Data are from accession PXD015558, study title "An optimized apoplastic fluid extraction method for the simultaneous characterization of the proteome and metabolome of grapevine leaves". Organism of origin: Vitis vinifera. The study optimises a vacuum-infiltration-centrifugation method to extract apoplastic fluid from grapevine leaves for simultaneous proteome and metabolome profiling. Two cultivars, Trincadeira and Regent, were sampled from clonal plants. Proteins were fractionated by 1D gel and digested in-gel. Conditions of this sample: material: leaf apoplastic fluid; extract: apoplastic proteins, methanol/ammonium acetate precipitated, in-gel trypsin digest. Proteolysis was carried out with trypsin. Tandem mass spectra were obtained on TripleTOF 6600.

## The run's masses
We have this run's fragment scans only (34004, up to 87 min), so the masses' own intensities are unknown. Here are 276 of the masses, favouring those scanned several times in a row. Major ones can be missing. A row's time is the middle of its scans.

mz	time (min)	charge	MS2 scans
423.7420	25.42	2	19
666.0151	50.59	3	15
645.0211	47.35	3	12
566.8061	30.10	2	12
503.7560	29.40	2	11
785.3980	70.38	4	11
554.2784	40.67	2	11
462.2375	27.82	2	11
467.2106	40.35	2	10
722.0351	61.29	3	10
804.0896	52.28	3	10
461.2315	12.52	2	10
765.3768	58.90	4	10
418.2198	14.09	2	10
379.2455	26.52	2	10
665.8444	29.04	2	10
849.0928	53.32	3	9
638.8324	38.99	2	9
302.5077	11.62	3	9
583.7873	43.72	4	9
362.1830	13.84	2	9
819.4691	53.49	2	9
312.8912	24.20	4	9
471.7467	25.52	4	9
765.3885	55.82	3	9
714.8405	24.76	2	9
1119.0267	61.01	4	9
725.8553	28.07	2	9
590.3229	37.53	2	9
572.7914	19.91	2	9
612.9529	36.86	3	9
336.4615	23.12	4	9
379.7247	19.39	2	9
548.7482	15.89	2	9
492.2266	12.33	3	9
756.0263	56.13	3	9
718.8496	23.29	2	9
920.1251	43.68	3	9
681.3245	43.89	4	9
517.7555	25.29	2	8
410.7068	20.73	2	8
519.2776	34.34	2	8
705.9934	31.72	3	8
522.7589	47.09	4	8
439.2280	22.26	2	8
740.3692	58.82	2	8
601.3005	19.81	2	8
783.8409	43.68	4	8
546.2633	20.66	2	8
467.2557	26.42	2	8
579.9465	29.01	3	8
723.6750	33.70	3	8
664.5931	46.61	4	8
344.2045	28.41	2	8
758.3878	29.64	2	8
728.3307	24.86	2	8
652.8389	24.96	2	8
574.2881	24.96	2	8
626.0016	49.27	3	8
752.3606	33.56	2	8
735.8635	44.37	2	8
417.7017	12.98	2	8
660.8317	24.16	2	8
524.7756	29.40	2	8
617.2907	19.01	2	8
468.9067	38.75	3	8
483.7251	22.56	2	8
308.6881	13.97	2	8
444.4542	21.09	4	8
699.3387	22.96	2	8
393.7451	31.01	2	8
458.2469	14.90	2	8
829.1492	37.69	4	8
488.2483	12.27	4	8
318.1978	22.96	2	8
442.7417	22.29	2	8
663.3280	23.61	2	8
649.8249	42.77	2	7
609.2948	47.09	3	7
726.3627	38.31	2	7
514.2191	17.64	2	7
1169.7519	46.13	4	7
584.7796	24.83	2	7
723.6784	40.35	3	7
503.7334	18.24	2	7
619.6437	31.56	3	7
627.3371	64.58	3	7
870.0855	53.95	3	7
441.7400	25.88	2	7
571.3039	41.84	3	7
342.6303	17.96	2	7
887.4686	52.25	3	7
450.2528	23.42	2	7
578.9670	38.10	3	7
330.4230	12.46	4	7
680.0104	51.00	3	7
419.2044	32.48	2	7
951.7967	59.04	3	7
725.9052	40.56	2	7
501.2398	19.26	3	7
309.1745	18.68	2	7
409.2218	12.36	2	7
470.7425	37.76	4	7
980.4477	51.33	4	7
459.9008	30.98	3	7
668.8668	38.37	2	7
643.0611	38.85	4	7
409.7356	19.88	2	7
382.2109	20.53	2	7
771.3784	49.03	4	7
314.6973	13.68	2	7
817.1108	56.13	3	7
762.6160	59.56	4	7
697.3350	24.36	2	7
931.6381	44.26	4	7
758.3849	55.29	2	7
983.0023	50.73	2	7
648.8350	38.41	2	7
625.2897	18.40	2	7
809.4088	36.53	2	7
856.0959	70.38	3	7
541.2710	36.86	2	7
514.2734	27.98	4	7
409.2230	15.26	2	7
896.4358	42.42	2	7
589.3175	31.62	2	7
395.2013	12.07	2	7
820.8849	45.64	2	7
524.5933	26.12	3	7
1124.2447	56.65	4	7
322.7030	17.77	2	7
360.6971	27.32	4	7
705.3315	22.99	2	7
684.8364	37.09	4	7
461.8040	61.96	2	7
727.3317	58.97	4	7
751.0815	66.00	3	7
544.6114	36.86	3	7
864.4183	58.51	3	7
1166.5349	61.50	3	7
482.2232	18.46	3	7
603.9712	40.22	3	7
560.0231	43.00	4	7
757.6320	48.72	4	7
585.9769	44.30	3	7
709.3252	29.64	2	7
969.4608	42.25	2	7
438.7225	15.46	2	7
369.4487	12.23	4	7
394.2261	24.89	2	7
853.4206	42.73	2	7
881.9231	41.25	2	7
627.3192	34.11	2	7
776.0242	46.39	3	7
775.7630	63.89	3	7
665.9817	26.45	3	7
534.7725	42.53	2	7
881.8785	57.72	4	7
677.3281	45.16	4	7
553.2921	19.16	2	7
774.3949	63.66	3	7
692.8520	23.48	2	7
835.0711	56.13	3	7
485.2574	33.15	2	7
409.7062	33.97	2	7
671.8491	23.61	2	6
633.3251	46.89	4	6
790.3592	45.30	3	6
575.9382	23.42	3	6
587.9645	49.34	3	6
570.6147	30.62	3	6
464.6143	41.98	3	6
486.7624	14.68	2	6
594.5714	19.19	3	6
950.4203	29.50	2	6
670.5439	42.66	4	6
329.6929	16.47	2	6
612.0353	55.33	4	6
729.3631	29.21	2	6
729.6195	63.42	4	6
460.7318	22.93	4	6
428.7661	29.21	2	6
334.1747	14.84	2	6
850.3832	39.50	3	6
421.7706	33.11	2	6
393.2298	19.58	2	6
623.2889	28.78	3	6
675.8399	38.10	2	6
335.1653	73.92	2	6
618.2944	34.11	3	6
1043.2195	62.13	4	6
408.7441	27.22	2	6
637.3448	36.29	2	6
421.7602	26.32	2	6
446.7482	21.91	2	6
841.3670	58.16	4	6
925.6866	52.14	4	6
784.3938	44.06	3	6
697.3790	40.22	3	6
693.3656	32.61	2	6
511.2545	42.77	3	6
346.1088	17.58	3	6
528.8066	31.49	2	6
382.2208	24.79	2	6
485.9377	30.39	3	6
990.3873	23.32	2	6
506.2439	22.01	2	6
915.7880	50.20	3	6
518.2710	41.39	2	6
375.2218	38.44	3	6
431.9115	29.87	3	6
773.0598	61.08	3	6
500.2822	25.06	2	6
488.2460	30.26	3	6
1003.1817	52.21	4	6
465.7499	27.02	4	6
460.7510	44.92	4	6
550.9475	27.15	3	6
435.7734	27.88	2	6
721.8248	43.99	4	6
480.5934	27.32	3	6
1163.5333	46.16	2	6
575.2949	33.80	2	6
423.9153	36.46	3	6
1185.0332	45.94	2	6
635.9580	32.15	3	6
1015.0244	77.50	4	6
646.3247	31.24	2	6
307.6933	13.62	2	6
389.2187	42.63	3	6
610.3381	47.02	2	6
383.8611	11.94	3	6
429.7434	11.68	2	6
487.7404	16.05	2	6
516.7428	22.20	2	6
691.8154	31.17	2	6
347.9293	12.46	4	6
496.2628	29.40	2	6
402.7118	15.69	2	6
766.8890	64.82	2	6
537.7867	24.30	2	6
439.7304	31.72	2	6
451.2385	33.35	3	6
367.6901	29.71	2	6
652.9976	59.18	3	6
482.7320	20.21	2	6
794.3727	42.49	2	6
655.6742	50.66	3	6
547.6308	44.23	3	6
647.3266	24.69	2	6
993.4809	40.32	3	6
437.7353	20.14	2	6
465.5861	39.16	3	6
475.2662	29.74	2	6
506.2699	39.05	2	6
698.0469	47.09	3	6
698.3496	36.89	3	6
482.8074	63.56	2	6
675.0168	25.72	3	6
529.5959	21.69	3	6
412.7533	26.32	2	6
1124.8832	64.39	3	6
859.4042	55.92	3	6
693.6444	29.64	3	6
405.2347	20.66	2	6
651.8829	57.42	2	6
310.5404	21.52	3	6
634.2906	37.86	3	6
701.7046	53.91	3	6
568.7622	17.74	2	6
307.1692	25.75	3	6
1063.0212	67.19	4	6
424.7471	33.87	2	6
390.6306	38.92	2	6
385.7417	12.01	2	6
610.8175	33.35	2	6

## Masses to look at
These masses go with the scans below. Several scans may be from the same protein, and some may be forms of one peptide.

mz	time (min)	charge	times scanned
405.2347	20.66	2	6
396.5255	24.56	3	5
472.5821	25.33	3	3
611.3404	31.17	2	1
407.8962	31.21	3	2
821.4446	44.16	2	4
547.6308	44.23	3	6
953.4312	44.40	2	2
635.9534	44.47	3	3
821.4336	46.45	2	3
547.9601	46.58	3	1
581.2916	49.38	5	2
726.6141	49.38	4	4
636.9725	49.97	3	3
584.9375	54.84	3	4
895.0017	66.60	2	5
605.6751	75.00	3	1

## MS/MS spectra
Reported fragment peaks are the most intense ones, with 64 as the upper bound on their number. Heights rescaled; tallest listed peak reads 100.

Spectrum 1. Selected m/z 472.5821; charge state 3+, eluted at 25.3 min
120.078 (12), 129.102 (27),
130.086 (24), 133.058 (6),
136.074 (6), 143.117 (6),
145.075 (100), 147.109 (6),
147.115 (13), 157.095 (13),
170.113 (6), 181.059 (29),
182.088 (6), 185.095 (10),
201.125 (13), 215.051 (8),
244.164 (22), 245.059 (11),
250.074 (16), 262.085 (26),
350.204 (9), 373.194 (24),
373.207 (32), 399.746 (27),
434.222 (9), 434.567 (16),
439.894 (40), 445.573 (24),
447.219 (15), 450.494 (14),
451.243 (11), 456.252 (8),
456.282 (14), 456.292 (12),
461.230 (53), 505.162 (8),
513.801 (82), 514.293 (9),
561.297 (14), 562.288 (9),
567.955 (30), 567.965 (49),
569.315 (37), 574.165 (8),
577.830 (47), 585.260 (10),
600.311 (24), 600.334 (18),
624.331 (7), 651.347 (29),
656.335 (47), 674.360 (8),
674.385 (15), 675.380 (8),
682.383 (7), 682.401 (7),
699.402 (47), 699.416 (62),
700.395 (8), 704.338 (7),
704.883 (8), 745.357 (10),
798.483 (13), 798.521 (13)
Assignments:
| m/z | ion |
|---|---|
| 147.115 | y1 +K |
| 244.164 | y2 +P |
| 699.416 | y6 |
| 798.483 | y7 +V |
| 399.746 | y7(2+) |
| 456.292 | y8(2+) +I |
| 513.801 | y9(2+) +D |
| 577.830 | y10(2+) +Q |
| 651.347 | y11(2+) +M[+15.9949] |
| 434.567 | y11(3+) |
| 262.085 | b2 +NM[+15.9949] |
| 129.102 | y1-H2O |
| 130.086 | y1-NH3 |
| 682.383 | y6-NH3 |
| 569.315 | y10-NH3(2+) |
| 245.059 | b2-NH3 |
| 451.243 | precursor-CH4SO(3+) |
| 456.252 | int QDIV |
Best hit: NM[+15.9949]QDIVGERLPK [0.98]

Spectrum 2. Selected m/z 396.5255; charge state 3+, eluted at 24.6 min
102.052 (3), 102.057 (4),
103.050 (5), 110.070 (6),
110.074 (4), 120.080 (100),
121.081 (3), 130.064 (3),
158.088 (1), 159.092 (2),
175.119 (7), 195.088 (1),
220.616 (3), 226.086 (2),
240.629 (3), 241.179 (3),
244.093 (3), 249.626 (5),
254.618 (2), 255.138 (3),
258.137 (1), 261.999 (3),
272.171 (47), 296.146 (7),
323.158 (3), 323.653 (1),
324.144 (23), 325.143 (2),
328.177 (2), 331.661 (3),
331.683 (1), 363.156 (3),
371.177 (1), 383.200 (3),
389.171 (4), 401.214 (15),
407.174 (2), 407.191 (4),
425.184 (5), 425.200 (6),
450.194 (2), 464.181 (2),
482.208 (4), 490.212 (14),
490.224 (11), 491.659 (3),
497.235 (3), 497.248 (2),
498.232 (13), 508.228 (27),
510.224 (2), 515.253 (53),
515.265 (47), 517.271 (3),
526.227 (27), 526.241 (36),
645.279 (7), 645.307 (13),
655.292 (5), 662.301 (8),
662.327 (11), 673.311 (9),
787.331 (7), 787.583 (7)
Assignments:
| m/z | ion |
|---|---|
| 175.119 | y1 +R |
| 272.171 | y2 +P |
| 401.214 | y3 +E |
| 515.253 | y4 +N |
| 258.137 | y4(2+) |
| 662.327 | y5 +F |
| 331.661 | y5(2+) |
| 324.144 | b2 +HW |
| 425.200 | b3 +T |
| 526.241 | b4 +T |
| 673.311 | b5 +F |
| 158.088 | y1-NH3 |
| 255.138 | y2-NH3 |
| 383.200 | y3-H2O |
| 497.248 | y4-H2O |
| 498.232 | y4-NH3 |
| 249.626 | y4-NH3(2+) |
| 645.307 | y5-NH3 |
| 323.158 | y5-NH3(2+) |
| 407.191 | b3-H2O |
| 508.228 | b4-H2O |
| 254.618 | b4-H2O(2+) |
| 655.292 | b5-H2O |
| 450.194 | b7-NH3(2+) |
| 296.146 | a2 |
| 226.086 | int NE-H2O |
| 244.093 | int NE |
| 102.057 | immonium E |
| 110.070 | immonium H |
| 120.080 | immonium F |
| 159.092 | immonium W |
| 121.081 | immonium F M+1 |
| 323.653 | y5-NH3(2+) M+1 |
| 325.143 | b2 M+1 |
Best hit: HWTTFNEPR [0.99]

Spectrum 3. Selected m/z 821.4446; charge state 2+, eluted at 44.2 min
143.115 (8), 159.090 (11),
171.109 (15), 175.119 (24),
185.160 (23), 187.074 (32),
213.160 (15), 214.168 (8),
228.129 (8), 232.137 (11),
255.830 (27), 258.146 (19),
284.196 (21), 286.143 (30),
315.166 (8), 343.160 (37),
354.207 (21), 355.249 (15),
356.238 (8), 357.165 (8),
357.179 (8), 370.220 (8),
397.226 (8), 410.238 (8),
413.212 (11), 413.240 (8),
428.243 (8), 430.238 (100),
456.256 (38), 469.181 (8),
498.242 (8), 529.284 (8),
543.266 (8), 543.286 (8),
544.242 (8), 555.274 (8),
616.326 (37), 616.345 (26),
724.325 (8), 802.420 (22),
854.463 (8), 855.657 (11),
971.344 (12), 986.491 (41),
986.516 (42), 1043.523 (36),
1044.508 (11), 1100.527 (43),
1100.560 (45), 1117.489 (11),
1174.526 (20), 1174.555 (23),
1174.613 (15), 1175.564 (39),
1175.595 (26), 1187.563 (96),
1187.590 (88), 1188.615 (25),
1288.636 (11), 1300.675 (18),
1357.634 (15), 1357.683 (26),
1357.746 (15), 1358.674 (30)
Assignments:
| m/z | ion |
|---|---|
| 175.119 | y1 +R |
| 456.256 | y4 +PPS |
| 854.463 | y8 |
| 1357.683 | y13 |
| 213.160 | b2 +VI |
| 284.196 | b3 +A |
| 1358.674 | y13 M+1 |
Best hit: VIAALGFDNGINPPSR isolated at M+1 [0.65] / VIAALGFDN[+0.9840]GINPPSR [0.10] / VIAALGFDNGIN[+0.9840]PPSR [0.05]
A deamidated peptide is hard to tell from a heavier isotope of the unmodified one.

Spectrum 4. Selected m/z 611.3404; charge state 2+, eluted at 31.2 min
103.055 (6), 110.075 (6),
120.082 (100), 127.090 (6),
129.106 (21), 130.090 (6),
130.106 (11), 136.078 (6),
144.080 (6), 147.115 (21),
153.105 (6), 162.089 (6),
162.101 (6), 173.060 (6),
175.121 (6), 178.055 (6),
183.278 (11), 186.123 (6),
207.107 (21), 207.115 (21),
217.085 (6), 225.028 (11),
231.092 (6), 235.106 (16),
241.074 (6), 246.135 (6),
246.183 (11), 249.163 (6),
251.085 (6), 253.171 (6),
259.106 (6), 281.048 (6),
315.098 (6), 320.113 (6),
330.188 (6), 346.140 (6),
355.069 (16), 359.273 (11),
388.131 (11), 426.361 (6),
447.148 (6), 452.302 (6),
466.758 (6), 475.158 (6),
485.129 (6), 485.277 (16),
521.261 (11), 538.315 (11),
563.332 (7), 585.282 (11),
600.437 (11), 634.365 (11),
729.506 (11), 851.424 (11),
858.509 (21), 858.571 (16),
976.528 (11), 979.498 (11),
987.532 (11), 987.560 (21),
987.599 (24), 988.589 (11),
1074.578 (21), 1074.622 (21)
Assignments:
| m/z | ion |
|---|---|
| 147.115 | y1 +K |
| 246.183 | y2 +V |
| 359.273 | y3 +L |
| 600.437 | y5 +IK |
| 729.506 | y6 +E |
| 858.509 | y7 +E |
| 987.560 | y8 +E |
| 1074.622 | y9 +S |
| 235.106 | b2 +FS |
| 976.528 | b8 |
| 538.315 | b9(2+) +V |
| 129.106 | y1-H2O |
| 130.090 | y1-NH3 |
| 485.277 | y8-H2O(2+) |
| 346.140 | b3-H2O |
| 207.115 | a2 |
| 217.085 | int SE |
| 120.082 | immonium F |
Best hit: FSEEEIKLVK [0.99]

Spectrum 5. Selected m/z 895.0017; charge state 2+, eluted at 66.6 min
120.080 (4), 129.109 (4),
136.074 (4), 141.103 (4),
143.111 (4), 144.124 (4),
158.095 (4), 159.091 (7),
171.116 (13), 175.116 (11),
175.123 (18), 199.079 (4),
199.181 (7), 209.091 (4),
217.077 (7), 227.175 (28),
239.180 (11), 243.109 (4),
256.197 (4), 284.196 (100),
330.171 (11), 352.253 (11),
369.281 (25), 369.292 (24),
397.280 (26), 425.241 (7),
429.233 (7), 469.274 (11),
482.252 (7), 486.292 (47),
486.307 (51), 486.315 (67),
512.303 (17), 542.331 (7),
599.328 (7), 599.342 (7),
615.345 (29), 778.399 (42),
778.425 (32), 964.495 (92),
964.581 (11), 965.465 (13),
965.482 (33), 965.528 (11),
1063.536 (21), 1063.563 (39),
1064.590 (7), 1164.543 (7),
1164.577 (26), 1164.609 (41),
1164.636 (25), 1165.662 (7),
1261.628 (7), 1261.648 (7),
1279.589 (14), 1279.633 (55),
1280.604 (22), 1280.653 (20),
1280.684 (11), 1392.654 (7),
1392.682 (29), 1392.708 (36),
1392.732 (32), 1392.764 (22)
Assignments:
| m/z | ion |
|---|---|
| 175.116 | y1 +R |
| 486.307 | y4 +PLT |
| 615.345 | y5 +E |
| 778.399 | y6 +Y |
| 964.495 | y7 +W |
| 1063.563 | y8 +V |
| 1164.609 | y9 +T |
| 1279.633 | y10 +D |
| 1392.708 | y11 +L |
| 171.116 | b2 +IG |
| 284.196 | b3 +I |
| 397.280 | b4 +L |
| 158.095 | y1-NH3 |
| 469.274 | y4-NH3 |
| 1261.628 | y10-H2O |
| 256.197 | a3 |
| 369.281 | a4 |
| 199.181 | int IL-CO |
| 217.077 | int DT |
| 227.175 | int IL |
| 330.171 | int LDT |
| 429.233 | int LDTV |
| 136.074 | immonium Y |
| 159.091 | immonium W |
| 1280.653 | y10 M+1 |
Best hit: IGILLDTVWYEPLTR [0.99]

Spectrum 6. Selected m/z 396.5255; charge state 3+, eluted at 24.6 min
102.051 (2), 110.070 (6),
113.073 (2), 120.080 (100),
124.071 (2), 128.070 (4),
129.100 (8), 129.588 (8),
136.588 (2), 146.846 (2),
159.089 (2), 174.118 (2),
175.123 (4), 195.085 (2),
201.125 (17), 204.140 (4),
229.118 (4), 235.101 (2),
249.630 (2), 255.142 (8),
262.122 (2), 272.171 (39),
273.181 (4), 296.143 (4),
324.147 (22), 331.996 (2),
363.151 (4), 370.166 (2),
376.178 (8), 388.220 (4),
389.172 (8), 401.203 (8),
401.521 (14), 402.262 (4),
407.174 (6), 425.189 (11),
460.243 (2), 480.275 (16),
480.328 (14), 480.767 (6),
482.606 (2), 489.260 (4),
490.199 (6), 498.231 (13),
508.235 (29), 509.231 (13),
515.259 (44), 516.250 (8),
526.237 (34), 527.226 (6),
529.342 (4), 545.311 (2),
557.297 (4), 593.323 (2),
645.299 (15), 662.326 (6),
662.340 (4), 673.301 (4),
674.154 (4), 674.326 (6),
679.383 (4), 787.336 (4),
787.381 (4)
Same precursor as scan 2 and at about the same time. The peaks in common include that scan's b2, b3, b4, b5, y1, y2, y4 and y5.
Assignments:
| m/z | ion |
|---|---|
| 175.123 | y1 +R |
| 272.171 | y2 +P |
| 136.588 | y2(2+) |
| 401.203 | y3 +E |
| 515.259 | y4 +N |
| 662.326 | y5 +F |
| 324.147 | b2 +HW |
| 425.189 | b3 +T |
| 526.237 | b4 +T |
| 673.301 | b5 +F |
| 787.336 | b6 +N |
| 255.142 | y2-NH3 |
| 128.070 | y2-NH3(2+) |
| 498.231 | y4-NH3 |
| 645.299 | y5-NH3 |
| 407.174 | b3-H2O |
| 508.235 | b4-H2O |
| 296.143 | a2 |
| 262.122 | int FN |
| 102.051 | immonium E |
| 110.070 | immonium H |
| 120.080 | immonium F |
| 159.089 | immonium W |
| 509.231 | b4-H2O M+1 |
Best hit: HWTTFNEPR [0.99]

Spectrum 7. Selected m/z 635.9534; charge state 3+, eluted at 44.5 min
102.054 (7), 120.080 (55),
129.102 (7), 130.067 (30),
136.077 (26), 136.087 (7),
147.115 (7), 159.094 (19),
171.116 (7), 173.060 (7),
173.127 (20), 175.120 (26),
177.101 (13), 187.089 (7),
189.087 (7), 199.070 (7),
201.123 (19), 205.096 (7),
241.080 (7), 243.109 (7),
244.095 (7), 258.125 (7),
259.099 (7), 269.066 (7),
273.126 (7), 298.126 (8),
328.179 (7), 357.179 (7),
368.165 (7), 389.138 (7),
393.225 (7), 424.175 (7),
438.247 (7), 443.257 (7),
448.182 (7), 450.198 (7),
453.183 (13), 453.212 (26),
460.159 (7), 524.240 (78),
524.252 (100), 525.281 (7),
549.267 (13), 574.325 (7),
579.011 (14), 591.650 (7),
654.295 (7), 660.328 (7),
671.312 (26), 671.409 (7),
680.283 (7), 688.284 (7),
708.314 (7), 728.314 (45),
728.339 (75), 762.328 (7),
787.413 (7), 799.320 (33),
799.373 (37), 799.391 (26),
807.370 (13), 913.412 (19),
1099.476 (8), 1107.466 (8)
Assignments:
| m/z | ion |
|---|---|
| 175.120 | y1 +R |
| 453.212 | y3 +YD |
| 524.252 | y4 +A |
| 671.312 | y5 +F |
| 728.339 | y6 +G |
| 799.373 | y7 +A |
| 913.412 | y8 +N |
| 1099.476 | y9 +W |
| 201.123 | b2 +VT |
| 549.267 | b5 +GYQ |
| 807.370 | b7 +EE |
| 1107.466 | b9 +WN |
| 273.126 | y2-NH3 |
| 654.295 | y5-NH3 |
| 173.127 | a2 |
| 177.101 | int GF-CO |
| 205.096 | int GF |
| 243.109 | int NAG |
| 450.198 | int TGYQ |
| 102.054 | immonium E |
| 120.080 | immonium F |
| 136.077 | immonium Y |
| 159.094 | immonium W |
Best hit: VTGYQEEWNAGFAYDR [0.99]

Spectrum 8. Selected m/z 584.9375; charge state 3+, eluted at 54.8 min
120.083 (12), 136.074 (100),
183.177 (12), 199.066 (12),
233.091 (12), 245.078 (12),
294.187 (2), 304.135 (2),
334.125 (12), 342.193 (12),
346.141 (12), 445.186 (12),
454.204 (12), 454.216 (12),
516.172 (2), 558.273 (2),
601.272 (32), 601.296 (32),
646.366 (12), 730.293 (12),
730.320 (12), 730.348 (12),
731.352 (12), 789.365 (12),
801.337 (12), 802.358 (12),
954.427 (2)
Assignments:
| m/z | ion |
|---|---|
| 294.187 | y2 +FK |
| 454.216 | y3 +C[+57.0215] |
| 601.272 | y4 +F |
| 730.320 | y5 +E |
| 801.337 | y6 +A |
| 342.193 | b3 +IVE |
| 789.365 | b7 |
| 120.083 | immonium F |
| 136.074 | immonium Y |
Best hit: IVEDFANYAEFC[+57.0215]FK [0.99]

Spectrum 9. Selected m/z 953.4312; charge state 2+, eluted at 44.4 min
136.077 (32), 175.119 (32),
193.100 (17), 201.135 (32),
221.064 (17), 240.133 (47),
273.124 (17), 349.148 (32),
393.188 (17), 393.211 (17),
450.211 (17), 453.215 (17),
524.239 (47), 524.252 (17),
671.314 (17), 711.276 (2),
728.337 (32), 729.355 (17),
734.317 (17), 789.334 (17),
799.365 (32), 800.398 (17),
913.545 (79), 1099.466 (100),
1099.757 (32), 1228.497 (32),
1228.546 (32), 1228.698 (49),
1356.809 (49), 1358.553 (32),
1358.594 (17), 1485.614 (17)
Same neutral mass as scan 7, at another charge and at about the same time. Recurring here: scan 7's y1, y3, y4, y5, y6, y7 and y9.
Assignments:
| m/z | ion |
|---|---|
| 175.119 | y1 +R |
| 453.215 | y3 +YD |
| 524.252 | y4 +A |
| 671.314 | y5 +F |
| 728.337 | y6 +G |
| 799.365 | y7 +A |
| 1099.466 | y9 +WN |
| 1228.546 | y10 +E |
| 1485.614 | y12 +QE |
| 273.124 | y2-NH3 |
| 734.317 | y12-H2O(2+) |
| 240.133 | b3-H2O |
| 789.334 | b7-H2O |
| 349.148 | int GYQ |
| 136.077 | immonium Y |
Best hit: VTGYQEEWNAGFAYDR [0.99]

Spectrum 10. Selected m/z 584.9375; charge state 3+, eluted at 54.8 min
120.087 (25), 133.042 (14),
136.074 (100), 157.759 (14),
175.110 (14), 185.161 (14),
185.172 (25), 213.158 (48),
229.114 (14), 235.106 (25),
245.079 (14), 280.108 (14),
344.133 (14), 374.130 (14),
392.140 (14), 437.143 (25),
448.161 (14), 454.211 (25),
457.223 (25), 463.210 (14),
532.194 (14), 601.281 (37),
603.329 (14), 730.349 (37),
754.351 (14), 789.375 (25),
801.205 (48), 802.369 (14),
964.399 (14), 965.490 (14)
Same precursor as scan 8 and at about the same time. Recurring here: that scan's b7, y3 and y4.
Assignments:
| m/z | ion |
|---|---|
| 454.211 | y3 +C[+57.0215]FK |
| 601.281 | y4 +F |
| 964.399 | y7 +YAE |
| 213.158 | b2 +IV |
| 457.223 | b4 +ED |
| 789.375 | b7 +FAN |
| 185.161 | a2 |
| 229.114 | int VE |
| 235.106 | int YA |
| 245.079 | int ED |
| 374.130 | int EDF-H2O |
| 392.140 | int EDF |
| 437.143 | int EFC[+57.0215] |
| 133.042 | immonium C(cam) |
| 136.074 | immonium Y |
Best hit: IVEDFANYAEFC[+57.0215]FK [0.90]

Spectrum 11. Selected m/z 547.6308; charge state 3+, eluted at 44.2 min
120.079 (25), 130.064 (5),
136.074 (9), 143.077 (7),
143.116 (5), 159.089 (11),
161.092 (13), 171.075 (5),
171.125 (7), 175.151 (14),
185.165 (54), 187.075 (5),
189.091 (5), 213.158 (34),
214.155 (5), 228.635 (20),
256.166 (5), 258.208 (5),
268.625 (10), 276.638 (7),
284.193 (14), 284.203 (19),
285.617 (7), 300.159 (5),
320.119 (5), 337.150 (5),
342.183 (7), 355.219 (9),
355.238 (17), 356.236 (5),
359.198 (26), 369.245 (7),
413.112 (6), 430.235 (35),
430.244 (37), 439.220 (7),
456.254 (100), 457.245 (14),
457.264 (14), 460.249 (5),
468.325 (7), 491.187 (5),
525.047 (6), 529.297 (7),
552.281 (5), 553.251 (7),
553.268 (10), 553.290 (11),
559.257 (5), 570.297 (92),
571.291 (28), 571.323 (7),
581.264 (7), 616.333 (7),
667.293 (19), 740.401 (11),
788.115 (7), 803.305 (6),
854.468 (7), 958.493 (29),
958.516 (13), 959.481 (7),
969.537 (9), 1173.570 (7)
Assignments:
| m/z | ion |
|---|---|
| 359.198 | y3 +PSR |
| 456.254 | y4 +P |
| 228.635 | y4(2+) |
| 570.297 | y5 +N |
| 342.183 | y6(2+) +I |
| 740.401 | y7 +G |
| 854.468 | y8 +N |
| 1173.570 | y11 +GFD |
| 213.158 | b2 +VI |
| 284.193 | b3 +A |
| 355.238 | b4 +A |
| 468.325 | b5 +L |
| 958.493 | b10 |
| 439.220 | y4-NH3 |
| 552.281 | y5-H2O |
| 553.268 | y5-NH3 |
| 276.638 | y5-H2O(2+) |
| 185.165 | a2 |
| 143.077 | int AA |
| 256.166 | int IAA |
| 320.119 | int GFD |
| 369.245 | int IAAL |
| 120.079 | immonium F |
| 356.236 | b4 M+1 |
| 457.264 | y4 M+1 |
| 571.291 | y5 M+1 |
| 959.481 | b10 M+1 |
Best hit: VIAALGFDNGINPPSR [0.99]

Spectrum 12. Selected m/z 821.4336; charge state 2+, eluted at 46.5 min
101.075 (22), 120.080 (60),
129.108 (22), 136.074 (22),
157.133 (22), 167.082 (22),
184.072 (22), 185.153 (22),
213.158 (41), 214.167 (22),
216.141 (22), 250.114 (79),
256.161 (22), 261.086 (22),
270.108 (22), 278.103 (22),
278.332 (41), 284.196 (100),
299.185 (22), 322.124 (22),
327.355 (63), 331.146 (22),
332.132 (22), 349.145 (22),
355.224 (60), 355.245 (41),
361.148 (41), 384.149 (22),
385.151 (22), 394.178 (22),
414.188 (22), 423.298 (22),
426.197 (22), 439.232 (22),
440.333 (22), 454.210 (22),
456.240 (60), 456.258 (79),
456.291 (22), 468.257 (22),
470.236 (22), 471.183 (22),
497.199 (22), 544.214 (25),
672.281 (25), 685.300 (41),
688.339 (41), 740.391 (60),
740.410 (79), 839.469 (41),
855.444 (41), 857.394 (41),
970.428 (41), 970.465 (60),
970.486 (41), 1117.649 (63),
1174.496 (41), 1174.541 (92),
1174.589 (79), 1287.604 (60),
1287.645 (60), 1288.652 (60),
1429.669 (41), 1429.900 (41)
Against scan 11, the neutral mass is about 0.98 Da heavier. The peaks in common include scan 11's b2, b3, y4 and y7. Moved by the same mass: scan 11's y8 to 855.444, y11 to 1174.541.
Assignments:
| m/z | ion |
|---|---|
| 456.258 | y4 |
| 740.410 | y7 +GIN |
| 855.444 | y8 +N[+0.9840] |
| 970.465 | y9 +D |
| 1174.541 | y11 +GF |
| 1287.645 | y12 +L |
| 1429.669 | y14 +AA |
| 213.158 | b2 +VI |
| 284.196 | b3 +A |
| 355.224 | b4 +A |
| 439.232 | y4-NH3 |
| 256.161 | int IAA |
| 120.080 | immonium F |
| 1288.652 | y12 M+1 |
Best hit: VIAALGFDN[+0.9840]GINPPSR [0.98]

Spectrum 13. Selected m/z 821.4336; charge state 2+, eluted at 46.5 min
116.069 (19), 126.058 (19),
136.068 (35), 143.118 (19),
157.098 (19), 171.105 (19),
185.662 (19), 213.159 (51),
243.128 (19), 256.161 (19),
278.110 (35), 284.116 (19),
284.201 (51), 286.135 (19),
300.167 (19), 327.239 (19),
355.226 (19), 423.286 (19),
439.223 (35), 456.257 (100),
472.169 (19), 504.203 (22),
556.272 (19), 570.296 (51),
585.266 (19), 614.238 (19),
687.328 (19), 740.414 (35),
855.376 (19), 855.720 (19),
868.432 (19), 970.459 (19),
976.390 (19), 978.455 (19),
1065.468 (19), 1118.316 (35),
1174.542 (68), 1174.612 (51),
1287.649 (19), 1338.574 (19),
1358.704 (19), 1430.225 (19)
Same precursor as scan 12 and at about the same time. Recurring here: that scan's b2, b3, b4, y4, y7, y9, y11 and y12.
Assignments:
| m/z | ion |
|---|---|
| 456.257 | y4 |
| 570.296 | y5 +N |
| 740.414 | y7 +GI |
| 970.459 | y9 +DN[+0.9840] |
| 1174.542 | y11 +GF |
| 1287.649 | y12 +L |
| 1358.704 | y13 +A |
| 213.159 | b2 +VI |
| 284.201 | b3 +A |
| 355.226 | b4 +A |
| 439.223 | y4-NH3 |
| 327.239 | a4 |
| 256.161 | int IAA |
| 286.135 | int N[+0.9840]GI |
Best hit: VIAALGFDN[+0.9840]GINPPSR [0.98]

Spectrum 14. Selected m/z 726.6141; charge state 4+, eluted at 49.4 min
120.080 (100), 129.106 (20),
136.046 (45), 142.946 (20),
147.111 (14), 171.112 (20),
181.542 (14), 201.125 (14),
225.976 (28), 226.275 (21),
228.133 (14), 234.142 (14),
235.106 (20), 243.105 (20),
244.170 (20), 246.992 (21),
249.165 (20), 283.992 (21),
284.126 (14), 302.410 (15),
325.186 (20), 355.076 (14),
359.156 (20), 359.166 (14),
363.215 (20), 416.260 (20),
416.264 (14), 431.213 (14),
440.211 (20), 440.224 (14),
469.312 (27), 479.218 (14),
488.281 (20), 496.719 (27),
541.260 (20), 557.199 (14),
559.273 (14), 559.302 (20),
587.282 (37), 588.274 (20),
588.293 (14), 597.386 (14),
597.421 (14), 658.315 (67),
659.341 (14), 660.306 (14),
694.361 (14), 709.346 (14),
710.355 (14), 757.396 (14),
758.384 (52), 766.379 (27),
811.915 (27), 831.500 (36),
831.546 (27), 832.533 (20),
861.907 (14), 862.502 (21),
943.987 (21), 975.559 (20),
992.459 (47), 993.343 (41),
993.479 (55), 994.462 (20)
Assignments:
| m/z | ion |
|---|---|
| 147.111 | y1 +K |
| 244.170 | y2 +P |
| 469.312 | y4 +PK |
| 597.421 | y5 +K |
| 831.500 | y7 +PH |
| 416.264 | y7(2+) |
| 694.361 | y11(2+) |
| 541.260 | y13(3+) +SF |
| 861.907 | y14(2+) +T |
| 359.156 | b4 |
| 587.282 | b6-H2O |
| 757.396 | b8-H2O |
| 363.215 | int PHK |
| 557.199 | int YMFD |
| 120.080 | immonium F |
| 588.293 | b6-H2O M+1 |
Best hit: GSVDFVGINQYTSFYMFDPHKPKPK isolated at M+1 [0.85]

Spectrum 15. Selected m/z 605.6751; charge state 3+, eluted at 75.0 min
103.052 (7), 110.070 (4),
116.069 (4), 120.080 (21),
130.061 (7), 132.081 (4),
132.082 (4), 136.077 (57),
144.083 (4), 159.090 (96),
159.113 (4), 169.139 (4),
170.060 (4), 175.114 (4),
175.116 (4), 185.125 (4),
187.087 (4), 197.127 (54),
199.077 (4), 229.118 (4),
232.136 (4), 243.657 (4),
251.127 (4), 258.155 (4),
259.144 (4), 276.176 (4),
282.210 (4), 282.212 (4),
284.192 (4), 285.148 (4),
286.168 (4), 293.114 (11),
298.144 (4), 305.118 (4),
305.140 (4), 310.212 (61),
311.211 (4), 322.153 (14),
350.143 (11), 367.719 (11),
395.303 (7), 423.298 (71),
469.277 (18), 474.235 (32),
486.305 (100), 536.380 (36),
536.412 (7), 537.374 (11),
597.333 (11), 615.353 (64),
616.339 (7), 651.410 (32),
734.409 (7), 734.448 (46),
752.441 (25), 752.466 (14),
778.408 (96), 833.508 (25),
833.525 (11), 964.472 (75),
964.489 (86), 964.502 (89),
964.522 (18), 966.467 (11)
Relative to scan 5, this peptide measures about 26.01 Da heavier. Recurring here: scan 5's y1, y4, y5, y6 and y7. Shifted by that mass: scan 5's b2 to 197.127, b3 to 310.212, b4 to 423.298.
Assignments:
| m/z | ion |
|---|---|
| 175.116 | y1 +R |
| 276.176 | y2 +T |
| 486.305 | y4 +PL |
| 243.657 | y4(2+) |
| 615.353 | y5 +E |
| 778.408 | y6 +Y |
| 964.489 | y7 +W |
| 197.127 | b2 +[+26.0157]-IG |
| 310.212 | b3 +I |
| 423.298 | b4 +L |
| 536.380 | b5 +L |
| 651.410 | b6 +D |
| 752.466 | b7 +T |
| 258.155 | y2-H2O |
| 259.144 | y2-NH3 |
| 469.277 | y4-NH3 |
| 597.333 | y5-H2O |
| 474.235 | y7-NH3(2+) |
| 734.448 | b7-H2O |
| 833.508 | b8-H2O |
| 169.139 | a2 |
| 282.212 | a3 |
| 395.303 | a4 |
| 229.118 | int LD |
| 293.114 | int YE |
| 136.077 | immonium Y |
| 159.090 | immonium W |
| 311.211 | b3 M+1 |
| 537.374 | b5 M+1 |
Best hit: [+26.0157]-IGILLDTVWYEPLTR [0.90]

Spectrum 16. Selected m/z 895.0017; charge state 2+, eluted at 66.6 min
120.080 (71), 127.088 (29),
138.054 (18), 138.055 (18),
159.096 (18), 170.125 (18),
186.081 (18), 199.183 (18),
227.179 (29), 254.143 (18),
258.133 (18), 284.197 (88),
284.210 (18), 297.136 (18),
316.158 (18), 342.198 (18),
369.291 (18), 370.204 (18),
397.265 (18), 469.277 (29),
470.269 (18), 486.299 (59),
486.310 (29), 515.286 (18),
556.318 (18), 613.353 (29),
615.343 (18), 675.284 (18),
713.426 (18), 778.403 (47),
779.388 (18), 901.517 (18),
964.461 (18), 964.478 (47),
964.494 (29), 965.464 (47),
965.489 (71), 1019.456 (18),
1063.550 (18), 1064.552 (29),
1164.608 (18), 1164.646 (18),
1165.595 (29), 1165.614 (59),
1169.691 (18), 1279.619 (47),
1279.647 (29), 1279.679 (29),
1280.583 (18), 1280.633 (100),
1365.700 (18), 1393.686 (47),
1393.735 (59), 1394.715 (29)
The same precursor as scan 5 and at about the same time. The peaks in common include that scan's b3, y4, y5, y6, y7, y8, y9 and y10.
Assignments:
| m/z | ion |
|---|---|
| 486.299 | y4 |
| 615.343 | y5 +E |
| 778.403 | y6 +Y |
| 964.494 | y7 +W |
| 1063.550 | y8 +V |
| 1164.608 | y9 +T |
| 1279.619 | y10 +D |
| 284.197 | b3 +IGI |
| 469.277 | y4-NH3 |
| 342.198 | int LLD |
Best hit: IGILLDTVWYEPLTR [0.99]

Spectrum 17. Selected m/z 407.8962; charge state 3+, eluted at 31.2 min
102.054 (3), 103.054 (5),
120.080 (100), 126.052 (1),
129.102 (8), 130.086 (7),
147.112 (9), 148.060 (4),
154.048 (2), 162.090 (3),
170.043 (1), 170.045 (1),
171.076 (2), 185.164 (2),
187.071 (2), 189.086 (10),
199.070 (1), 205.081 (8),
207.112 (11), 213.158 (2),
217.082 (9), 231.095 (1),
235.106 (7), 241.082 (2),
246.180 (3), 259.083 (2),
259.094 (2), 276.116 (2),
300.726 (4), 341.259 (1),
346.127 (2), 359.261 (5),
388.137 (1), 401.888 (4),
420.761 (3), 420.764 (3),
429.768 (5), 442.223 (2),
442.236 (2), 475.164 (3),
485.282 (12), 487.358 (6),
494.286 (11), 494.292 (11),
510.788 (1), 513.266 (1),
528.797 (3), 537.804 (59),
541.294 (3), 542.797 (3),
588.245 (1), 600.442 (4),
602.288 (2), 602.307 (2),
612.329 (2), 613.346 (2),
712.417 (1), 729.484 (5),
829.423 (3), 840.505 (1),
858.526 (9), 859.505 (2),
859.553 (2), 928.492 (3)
The same neutral mass as scan 4, in a different charge state and at about the same time. The peaks in common include that scan's b2, y1, y2, y5 and y7.
Assignments:
| m/z | ion |
|---|---|
| 147.112 | y1 +K |
| 246.180 | y2 +V |
| 359.261 | y3 +L |
| 487.358 | y4 +K |
| 600.442 | y5 +I |
| 300.726 | y5(2+) |
| 729.484 | y6 +E |
| 858.526 | y7 +E |
| 429.768 | y7(2+) |
| 494.292 | y8(2+) +E |
| 537.804 | y9(2+) +S |
| 235.106 | b2 +FS |
| 129.102 | y1-H2O |
| 130.086 | y1-NH3 |
| 341.259 | y3-H2O |
| 420.764 | y7-H2O(2+) |
| 485.282 | y8-H2O(2+) |
| 528.797 | y9-H2O(2+) |
| 207.112 | a2 |
| 401.888 | precursor-H2O(3+) |
| 185.164 | int LV-CO |
| 189.086 | int SE-CO |
| 199.070 | int SE-H2O |
| 213.158 | int LV |
| 217.082 | int SE |
| 231.095 | int EE-CO |
| 241.082 | int EE-H2O |
| 259.094 | int EE |
| 346.127 | int SEE |
| 388.137 | int EEE |
| 475.164 | int SEEE |
| 102.054 | immonium E |
| 120.080 | immonium F |
Best hit: FSEEEIKLVK [0.99]

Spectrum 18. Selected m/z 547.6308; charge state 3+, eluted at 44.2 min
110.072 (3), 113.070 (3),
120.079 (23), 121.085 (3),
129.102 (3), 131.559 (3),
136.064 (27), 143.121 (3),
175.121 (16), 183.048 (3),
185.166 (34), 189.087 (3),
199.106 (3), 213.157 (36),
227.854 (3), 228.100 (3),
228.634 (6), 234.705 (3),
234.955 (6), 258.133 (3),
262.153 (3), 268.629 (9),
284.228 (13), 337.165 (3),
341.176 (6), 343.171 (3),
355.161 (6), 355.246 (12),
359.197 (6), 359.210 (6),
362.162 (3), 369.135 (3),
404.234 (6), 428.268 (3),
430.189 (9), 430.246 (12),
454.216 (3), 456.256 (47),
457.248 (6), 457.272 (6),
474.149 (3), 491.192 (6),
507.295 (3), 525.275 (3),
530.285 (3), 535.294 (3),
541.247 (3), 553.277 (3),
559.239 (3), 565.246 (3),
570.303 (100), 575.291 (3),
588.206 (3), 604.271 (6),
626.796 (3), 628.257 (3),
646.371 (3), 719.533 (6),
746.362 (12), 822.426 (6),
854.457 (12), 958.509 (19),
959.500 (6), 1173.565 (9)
The same precursor as scan 11 and at about the same time. The peaks in common include that scan's b2, b10, y4, y4(2+), y5, y8 and y11.
Assignments:
| m/z | ion |
|---|---|
| 175.121 | y1 +R |
| 262.153 | y2 +S |
| 359.210 | y3 +P |
| 456.256 | y4 +P |
| 228.634 | y4(2+) |
| 570.303 | y5 +N |
| 854.457 | y8 +NGI |
| 1173.565 | y11 +GFD |
| 213.157 | b2 +VI |
| 958.509 | b10 |
| 553.277 | y5-NH3 |
| 185.166 | a2 |
| 120.079 | immonium F |
| 121.085 | immonium F M+1 |
| 959.500 | b10 M+1 |
Best hit: VIAALGFDNGINPPSR [0.99]

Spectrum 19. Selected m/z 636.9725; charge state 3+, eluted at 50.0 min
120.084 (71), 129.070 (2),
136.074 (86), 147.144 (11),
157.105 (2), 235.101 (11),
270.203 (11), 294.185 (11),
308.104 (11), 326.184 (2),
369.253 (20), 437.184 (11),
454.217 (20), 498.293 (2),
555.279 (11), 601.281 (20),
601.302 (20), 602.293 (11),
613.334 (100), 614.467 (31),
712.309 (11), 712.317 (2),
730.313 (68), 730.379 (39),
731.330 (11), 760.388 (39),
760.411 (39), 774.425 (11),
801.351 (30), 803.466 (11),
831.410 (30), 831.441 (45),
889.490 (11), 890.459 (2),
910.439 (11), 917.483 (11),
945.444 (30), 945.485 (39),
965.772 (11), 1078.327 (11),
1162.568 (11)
Compared with scan 8, the neutral mass is about 156.11 Da heavier. Recurring here: scan 8's y2, y3, y4, y5 and y6. Moved by the same mass: that scan's b3 to 498.293 (b4 here), b7 to 945.485 (b8 here).
Assignments:
| m/z | ion |
|---|---|
| 294.185 | y2 +FK |
| 454.217 | y3 +C[+57.0215] |
| 601.281 | y4 +F |
| 730.313 | y5 +E |
| 801.351 | y6 +A |
| 270.203 | b2 +RI |
| 369.253 | b3 +V |
| 498.293 | b4 +E |
| 613.334 | b5 +D |
| 760.388 | b6 +F |
| 831.441 | b7 +A |
| 945.485 | b8 +N |
| 437.184 | y3-NH3 |
| 712.309 | y5-H2O |
| 1162.568 | b10-NH3 |
| 917.483 | a8 |
| 308.104 | int FC[+57.0215] |
| 136.074 | immonium Y |
| 602.293 | y4 M+1 |
Best hit: RIVEDFANYAEFC[+57.0215]FK [0.99]

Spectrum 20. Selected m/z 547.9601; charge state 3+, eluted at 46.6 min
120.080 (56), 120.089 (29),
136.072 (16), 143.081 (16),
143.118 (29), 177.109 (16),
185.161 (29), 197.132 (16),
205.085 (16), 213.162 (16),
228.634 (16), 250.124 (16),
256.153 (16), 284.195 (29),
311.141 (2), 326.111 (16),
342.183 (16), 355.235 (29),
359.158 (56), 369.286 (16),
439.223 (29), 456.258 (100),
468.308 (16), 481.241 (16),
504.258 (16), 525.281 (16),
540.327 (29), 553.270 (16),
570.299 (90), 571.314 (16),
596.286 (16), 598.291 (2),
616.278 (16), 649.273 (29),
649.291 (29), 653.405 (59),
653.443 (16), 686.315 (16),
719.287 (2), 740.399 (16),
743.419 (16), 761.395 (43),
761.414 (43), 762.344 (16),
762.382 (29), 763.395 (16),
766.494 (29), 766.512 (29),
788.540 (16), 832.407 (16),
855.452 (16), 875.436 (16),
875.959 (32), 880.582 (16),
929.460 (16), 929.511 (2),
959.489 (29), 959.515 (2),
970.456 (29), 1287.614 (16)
Same neutral mass as scan 12, in a different charge state and at about the same time. Recurring here: scan 12's b2, b3, y4, y7, y8 and y9.
Assignments:
| m/z | ion |
|---|---|
| 456.258 | y4 |
| 228.634 | y4(2+) |
| 570.299 | y5 +N |
| 342.183 | y6(2+) +I |
| 740.399 | y7 +G |
| 855.452 | y8 +N[+0.9840] |
| 970.456 | y9 +D |
| 1287.614 | y12 +LGF |
| 213.162 | b2 +VI |
| 284.195 | b3 +A |
| 355.235 | b4 +A |
| 468.308 | b5 +L |
| 959.489 | b10 |
| 439.223 | y4-NH3 |
| 553.270 | y5-NH3 |
| 763.395 | y15-NH3(2+) |
| 185.161 | a2 |
| 120.080 | immonium F |
Best hit: VIAALGFDN[+0.9840]GINPPSR [0.99]

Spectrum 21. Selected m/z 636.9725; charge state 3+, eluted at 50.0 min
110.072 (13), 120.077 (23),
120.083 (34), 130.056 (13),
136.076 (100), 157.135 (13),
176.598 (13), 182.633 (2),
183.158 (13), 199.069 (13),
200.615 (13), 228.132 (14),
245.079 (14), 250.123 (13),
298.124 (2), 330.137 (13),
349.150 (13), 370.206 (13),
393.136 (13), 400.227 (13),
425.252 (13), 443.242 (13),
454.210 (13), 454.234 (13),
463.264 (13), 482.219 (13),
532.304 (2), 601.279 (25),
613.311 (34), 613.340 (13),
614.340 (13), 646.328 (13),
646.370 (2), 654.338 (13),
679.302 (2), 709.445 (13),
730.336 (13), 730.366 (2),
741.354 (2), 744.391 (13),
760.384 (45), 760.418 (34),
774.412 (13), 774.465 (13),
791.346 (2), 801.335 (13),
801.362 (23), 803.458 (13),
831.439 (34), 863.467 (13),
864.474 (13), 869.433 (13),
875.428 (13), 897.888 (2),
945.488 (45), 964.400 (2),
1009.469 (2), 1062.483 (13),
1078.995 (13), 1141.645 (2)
The same precursor as scan 19 and at about the same time. Shared peaks include scan 19's b5, b6, b7, b8, y3, y4 and y6.
Assignments:
| m/z | ion |
|---|---|
| 454.210 | y3 +C[+57.0215]FK |
| 601.279 | y4 +F |
| 730.336 | y5 +E |
| 801.362 | y6 +A |
| 964.400 | y7 +Y |
| 613.340 | b5 |
| 760.384 | b6 +F |
| 831.439 | b7 +A |
| 945.488 | b8 +N |
| 349.150 | int ANY |
| 120.083 | immonium F |
| 136.076 | immonium Y |
Best hit: RIVEDFANYAEFC[+57.0215]FK [0.99]

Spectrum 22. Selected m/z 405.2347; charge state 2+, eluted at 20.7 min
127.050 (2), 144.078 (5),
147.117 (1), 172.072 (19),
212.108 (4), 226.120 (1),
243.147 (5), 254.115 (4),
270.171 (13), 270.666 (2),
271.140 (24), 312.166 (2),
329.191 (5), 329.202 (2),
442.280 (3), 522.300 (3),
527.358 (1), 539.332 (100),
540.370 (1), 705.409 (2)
Assignments:
| m/z | ion |
|---|---|
| 329.191 | y3 +GPR |
| 442.280 | y4 +I |
| 539.332 | y5 +P |
| 270.171 | y5(2+) |
| 172.072 | b2 +NG |
| 271.140 | b3 +V |
| 312.166 | y3-NH3 |
| 522.300 | y5-NH3 |
| 254.115 | b3-NH3 |
| 144.078 | a2 |
| 243.147 | a3 |
Best hit: NGVPIGPR [0.98]

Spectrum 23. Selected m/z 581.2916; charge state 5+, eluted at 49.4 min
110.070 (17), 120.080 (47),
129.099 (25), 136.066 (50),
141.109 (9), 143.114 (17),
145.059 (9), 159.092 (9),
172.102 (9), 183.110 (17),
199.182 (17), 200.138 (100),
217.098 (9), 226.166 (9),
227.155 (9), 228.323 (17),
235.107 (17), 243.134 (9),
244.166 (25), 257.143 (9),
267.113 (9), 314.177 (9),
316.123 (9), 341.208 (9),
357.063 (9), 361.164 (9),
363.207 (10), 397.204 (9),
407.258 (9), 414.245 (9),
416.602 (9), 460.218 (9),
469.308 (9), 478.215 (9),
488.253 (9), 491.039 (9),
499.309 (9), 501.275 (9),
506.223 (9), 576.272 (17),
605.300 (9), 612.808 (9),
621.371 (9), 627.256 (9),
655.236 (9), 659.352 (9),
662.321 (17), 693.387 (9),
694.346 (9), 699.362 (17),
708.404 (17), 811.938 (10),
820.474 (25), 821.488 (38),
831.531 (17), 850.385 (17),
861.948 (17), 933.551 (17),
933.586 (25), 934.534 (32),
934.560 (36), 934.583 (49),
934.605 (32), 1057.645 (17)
Assignments:
| m/z | ion |
|---|---|
| 244.166 | y2 +PK |
| 469.308 | y4 +PK |
| 831.531 | y7 +PHK |
| 612.808 | y10(2+) +MFD |
| 694.346 | y11(2+) +Y |
| 861.948 | y14(2+) +TSF |
| 145.059 | b2 +GS |
| 506.223 | b5 +VDF |
| 605.300 | b6 +V |
| 662.321 | b7 +G |
| 129.099 | y1-H2O |
| 110.070 | immonium H |
| 120.080 | immonium F |
Best hit: GSVDFVGINQYTSFYMFDPHKPKPK [0.90]

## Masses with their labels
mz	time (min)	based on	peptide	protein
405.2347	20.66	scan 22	NGVPIGPR	Beta-glucosidase 44 (A0A438EDM0)
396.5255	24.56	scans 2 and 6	HWTTFNEPR	Beta-glucosidase 44 (A0A438EDM0)
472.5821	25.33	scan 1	NM[+15.9949]QDIVGERLPK	Beta-glucosidase 44 (A0A438EDM0)
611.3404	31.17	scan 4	FSEEEIKLVK	Beta-glucosidase 44 (A0A438EDM0)
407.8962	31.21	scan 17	FSEEEIKLVK	Beta-glucosidase 44 (A0A438EDM0)
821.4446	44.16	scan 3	VIAALGFDNGINPPSR isolated at M+1 (uncertain)	Beta-glucosidase 44 (A0A438EDM0)
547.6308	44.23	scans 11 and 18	VIAALGFDNGINPPSR	Beta-glucosidase 44 (A0A438EDM0)
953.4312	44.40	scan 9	VTGYQEEWNAGFAYDR	Beta-glucosidase 44 (A0A438EDM0)
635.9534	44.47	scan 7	VTGYQEEWNAGFAYDR	Beta-glucosidase 44 (A0A438EDM0)
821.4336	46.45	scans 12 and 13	VIAALGFDN[+0.9840]GINPPSR	Beta-glucosidase 44 (A0A438EDM0)
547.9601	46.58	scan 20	VIAALGFDN[+0.9840]GINPPSR	Beta-glucosidase 44 (A0A438EDM0)
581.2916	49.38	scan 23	GSVDFVGINQYTSFYMFDPHKPKPK	Beta-glucosidase 44 (A0A438EDM0)
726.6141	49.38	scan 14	GSVDFVGINQYTSFYMFDPHKPKPK isolated at M+1	Beta-glucosidase 44 (A0A438EDM0)
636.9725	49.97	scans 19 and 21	RIVEDFANYAEFC[+57.0215]FK	Beta-glucosidase 44 (A0A438EDM0)
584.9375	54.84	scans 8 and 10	IVEDFANYAEFC[+57.0215]FK	Beta-glucosidase 44 (A0A438EDM0)
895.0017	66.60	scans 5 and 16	IGILLDTVWYEPLTR	Beta-glucosidase 44 (A0A438EDM0)
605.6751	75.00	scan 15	[+26.0157]-IGILLDTVWYEPLTR	Beta-glucosidase 44 (A0A438EDM0)

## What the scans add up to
- Scans 1, 2, 3, 4, 5, 6, 7, 8, 9, 10, 11, 12, 13, 14, 15, 16, 17, 18, 19, 20, 21, 22 and 23: 10 peptides of Beta-glucosidase 44 (BGLU44_2, A0A438EDM0). These scans cover residues 217-231, 239-263, 310-324 and 355-425 of its 553 residues.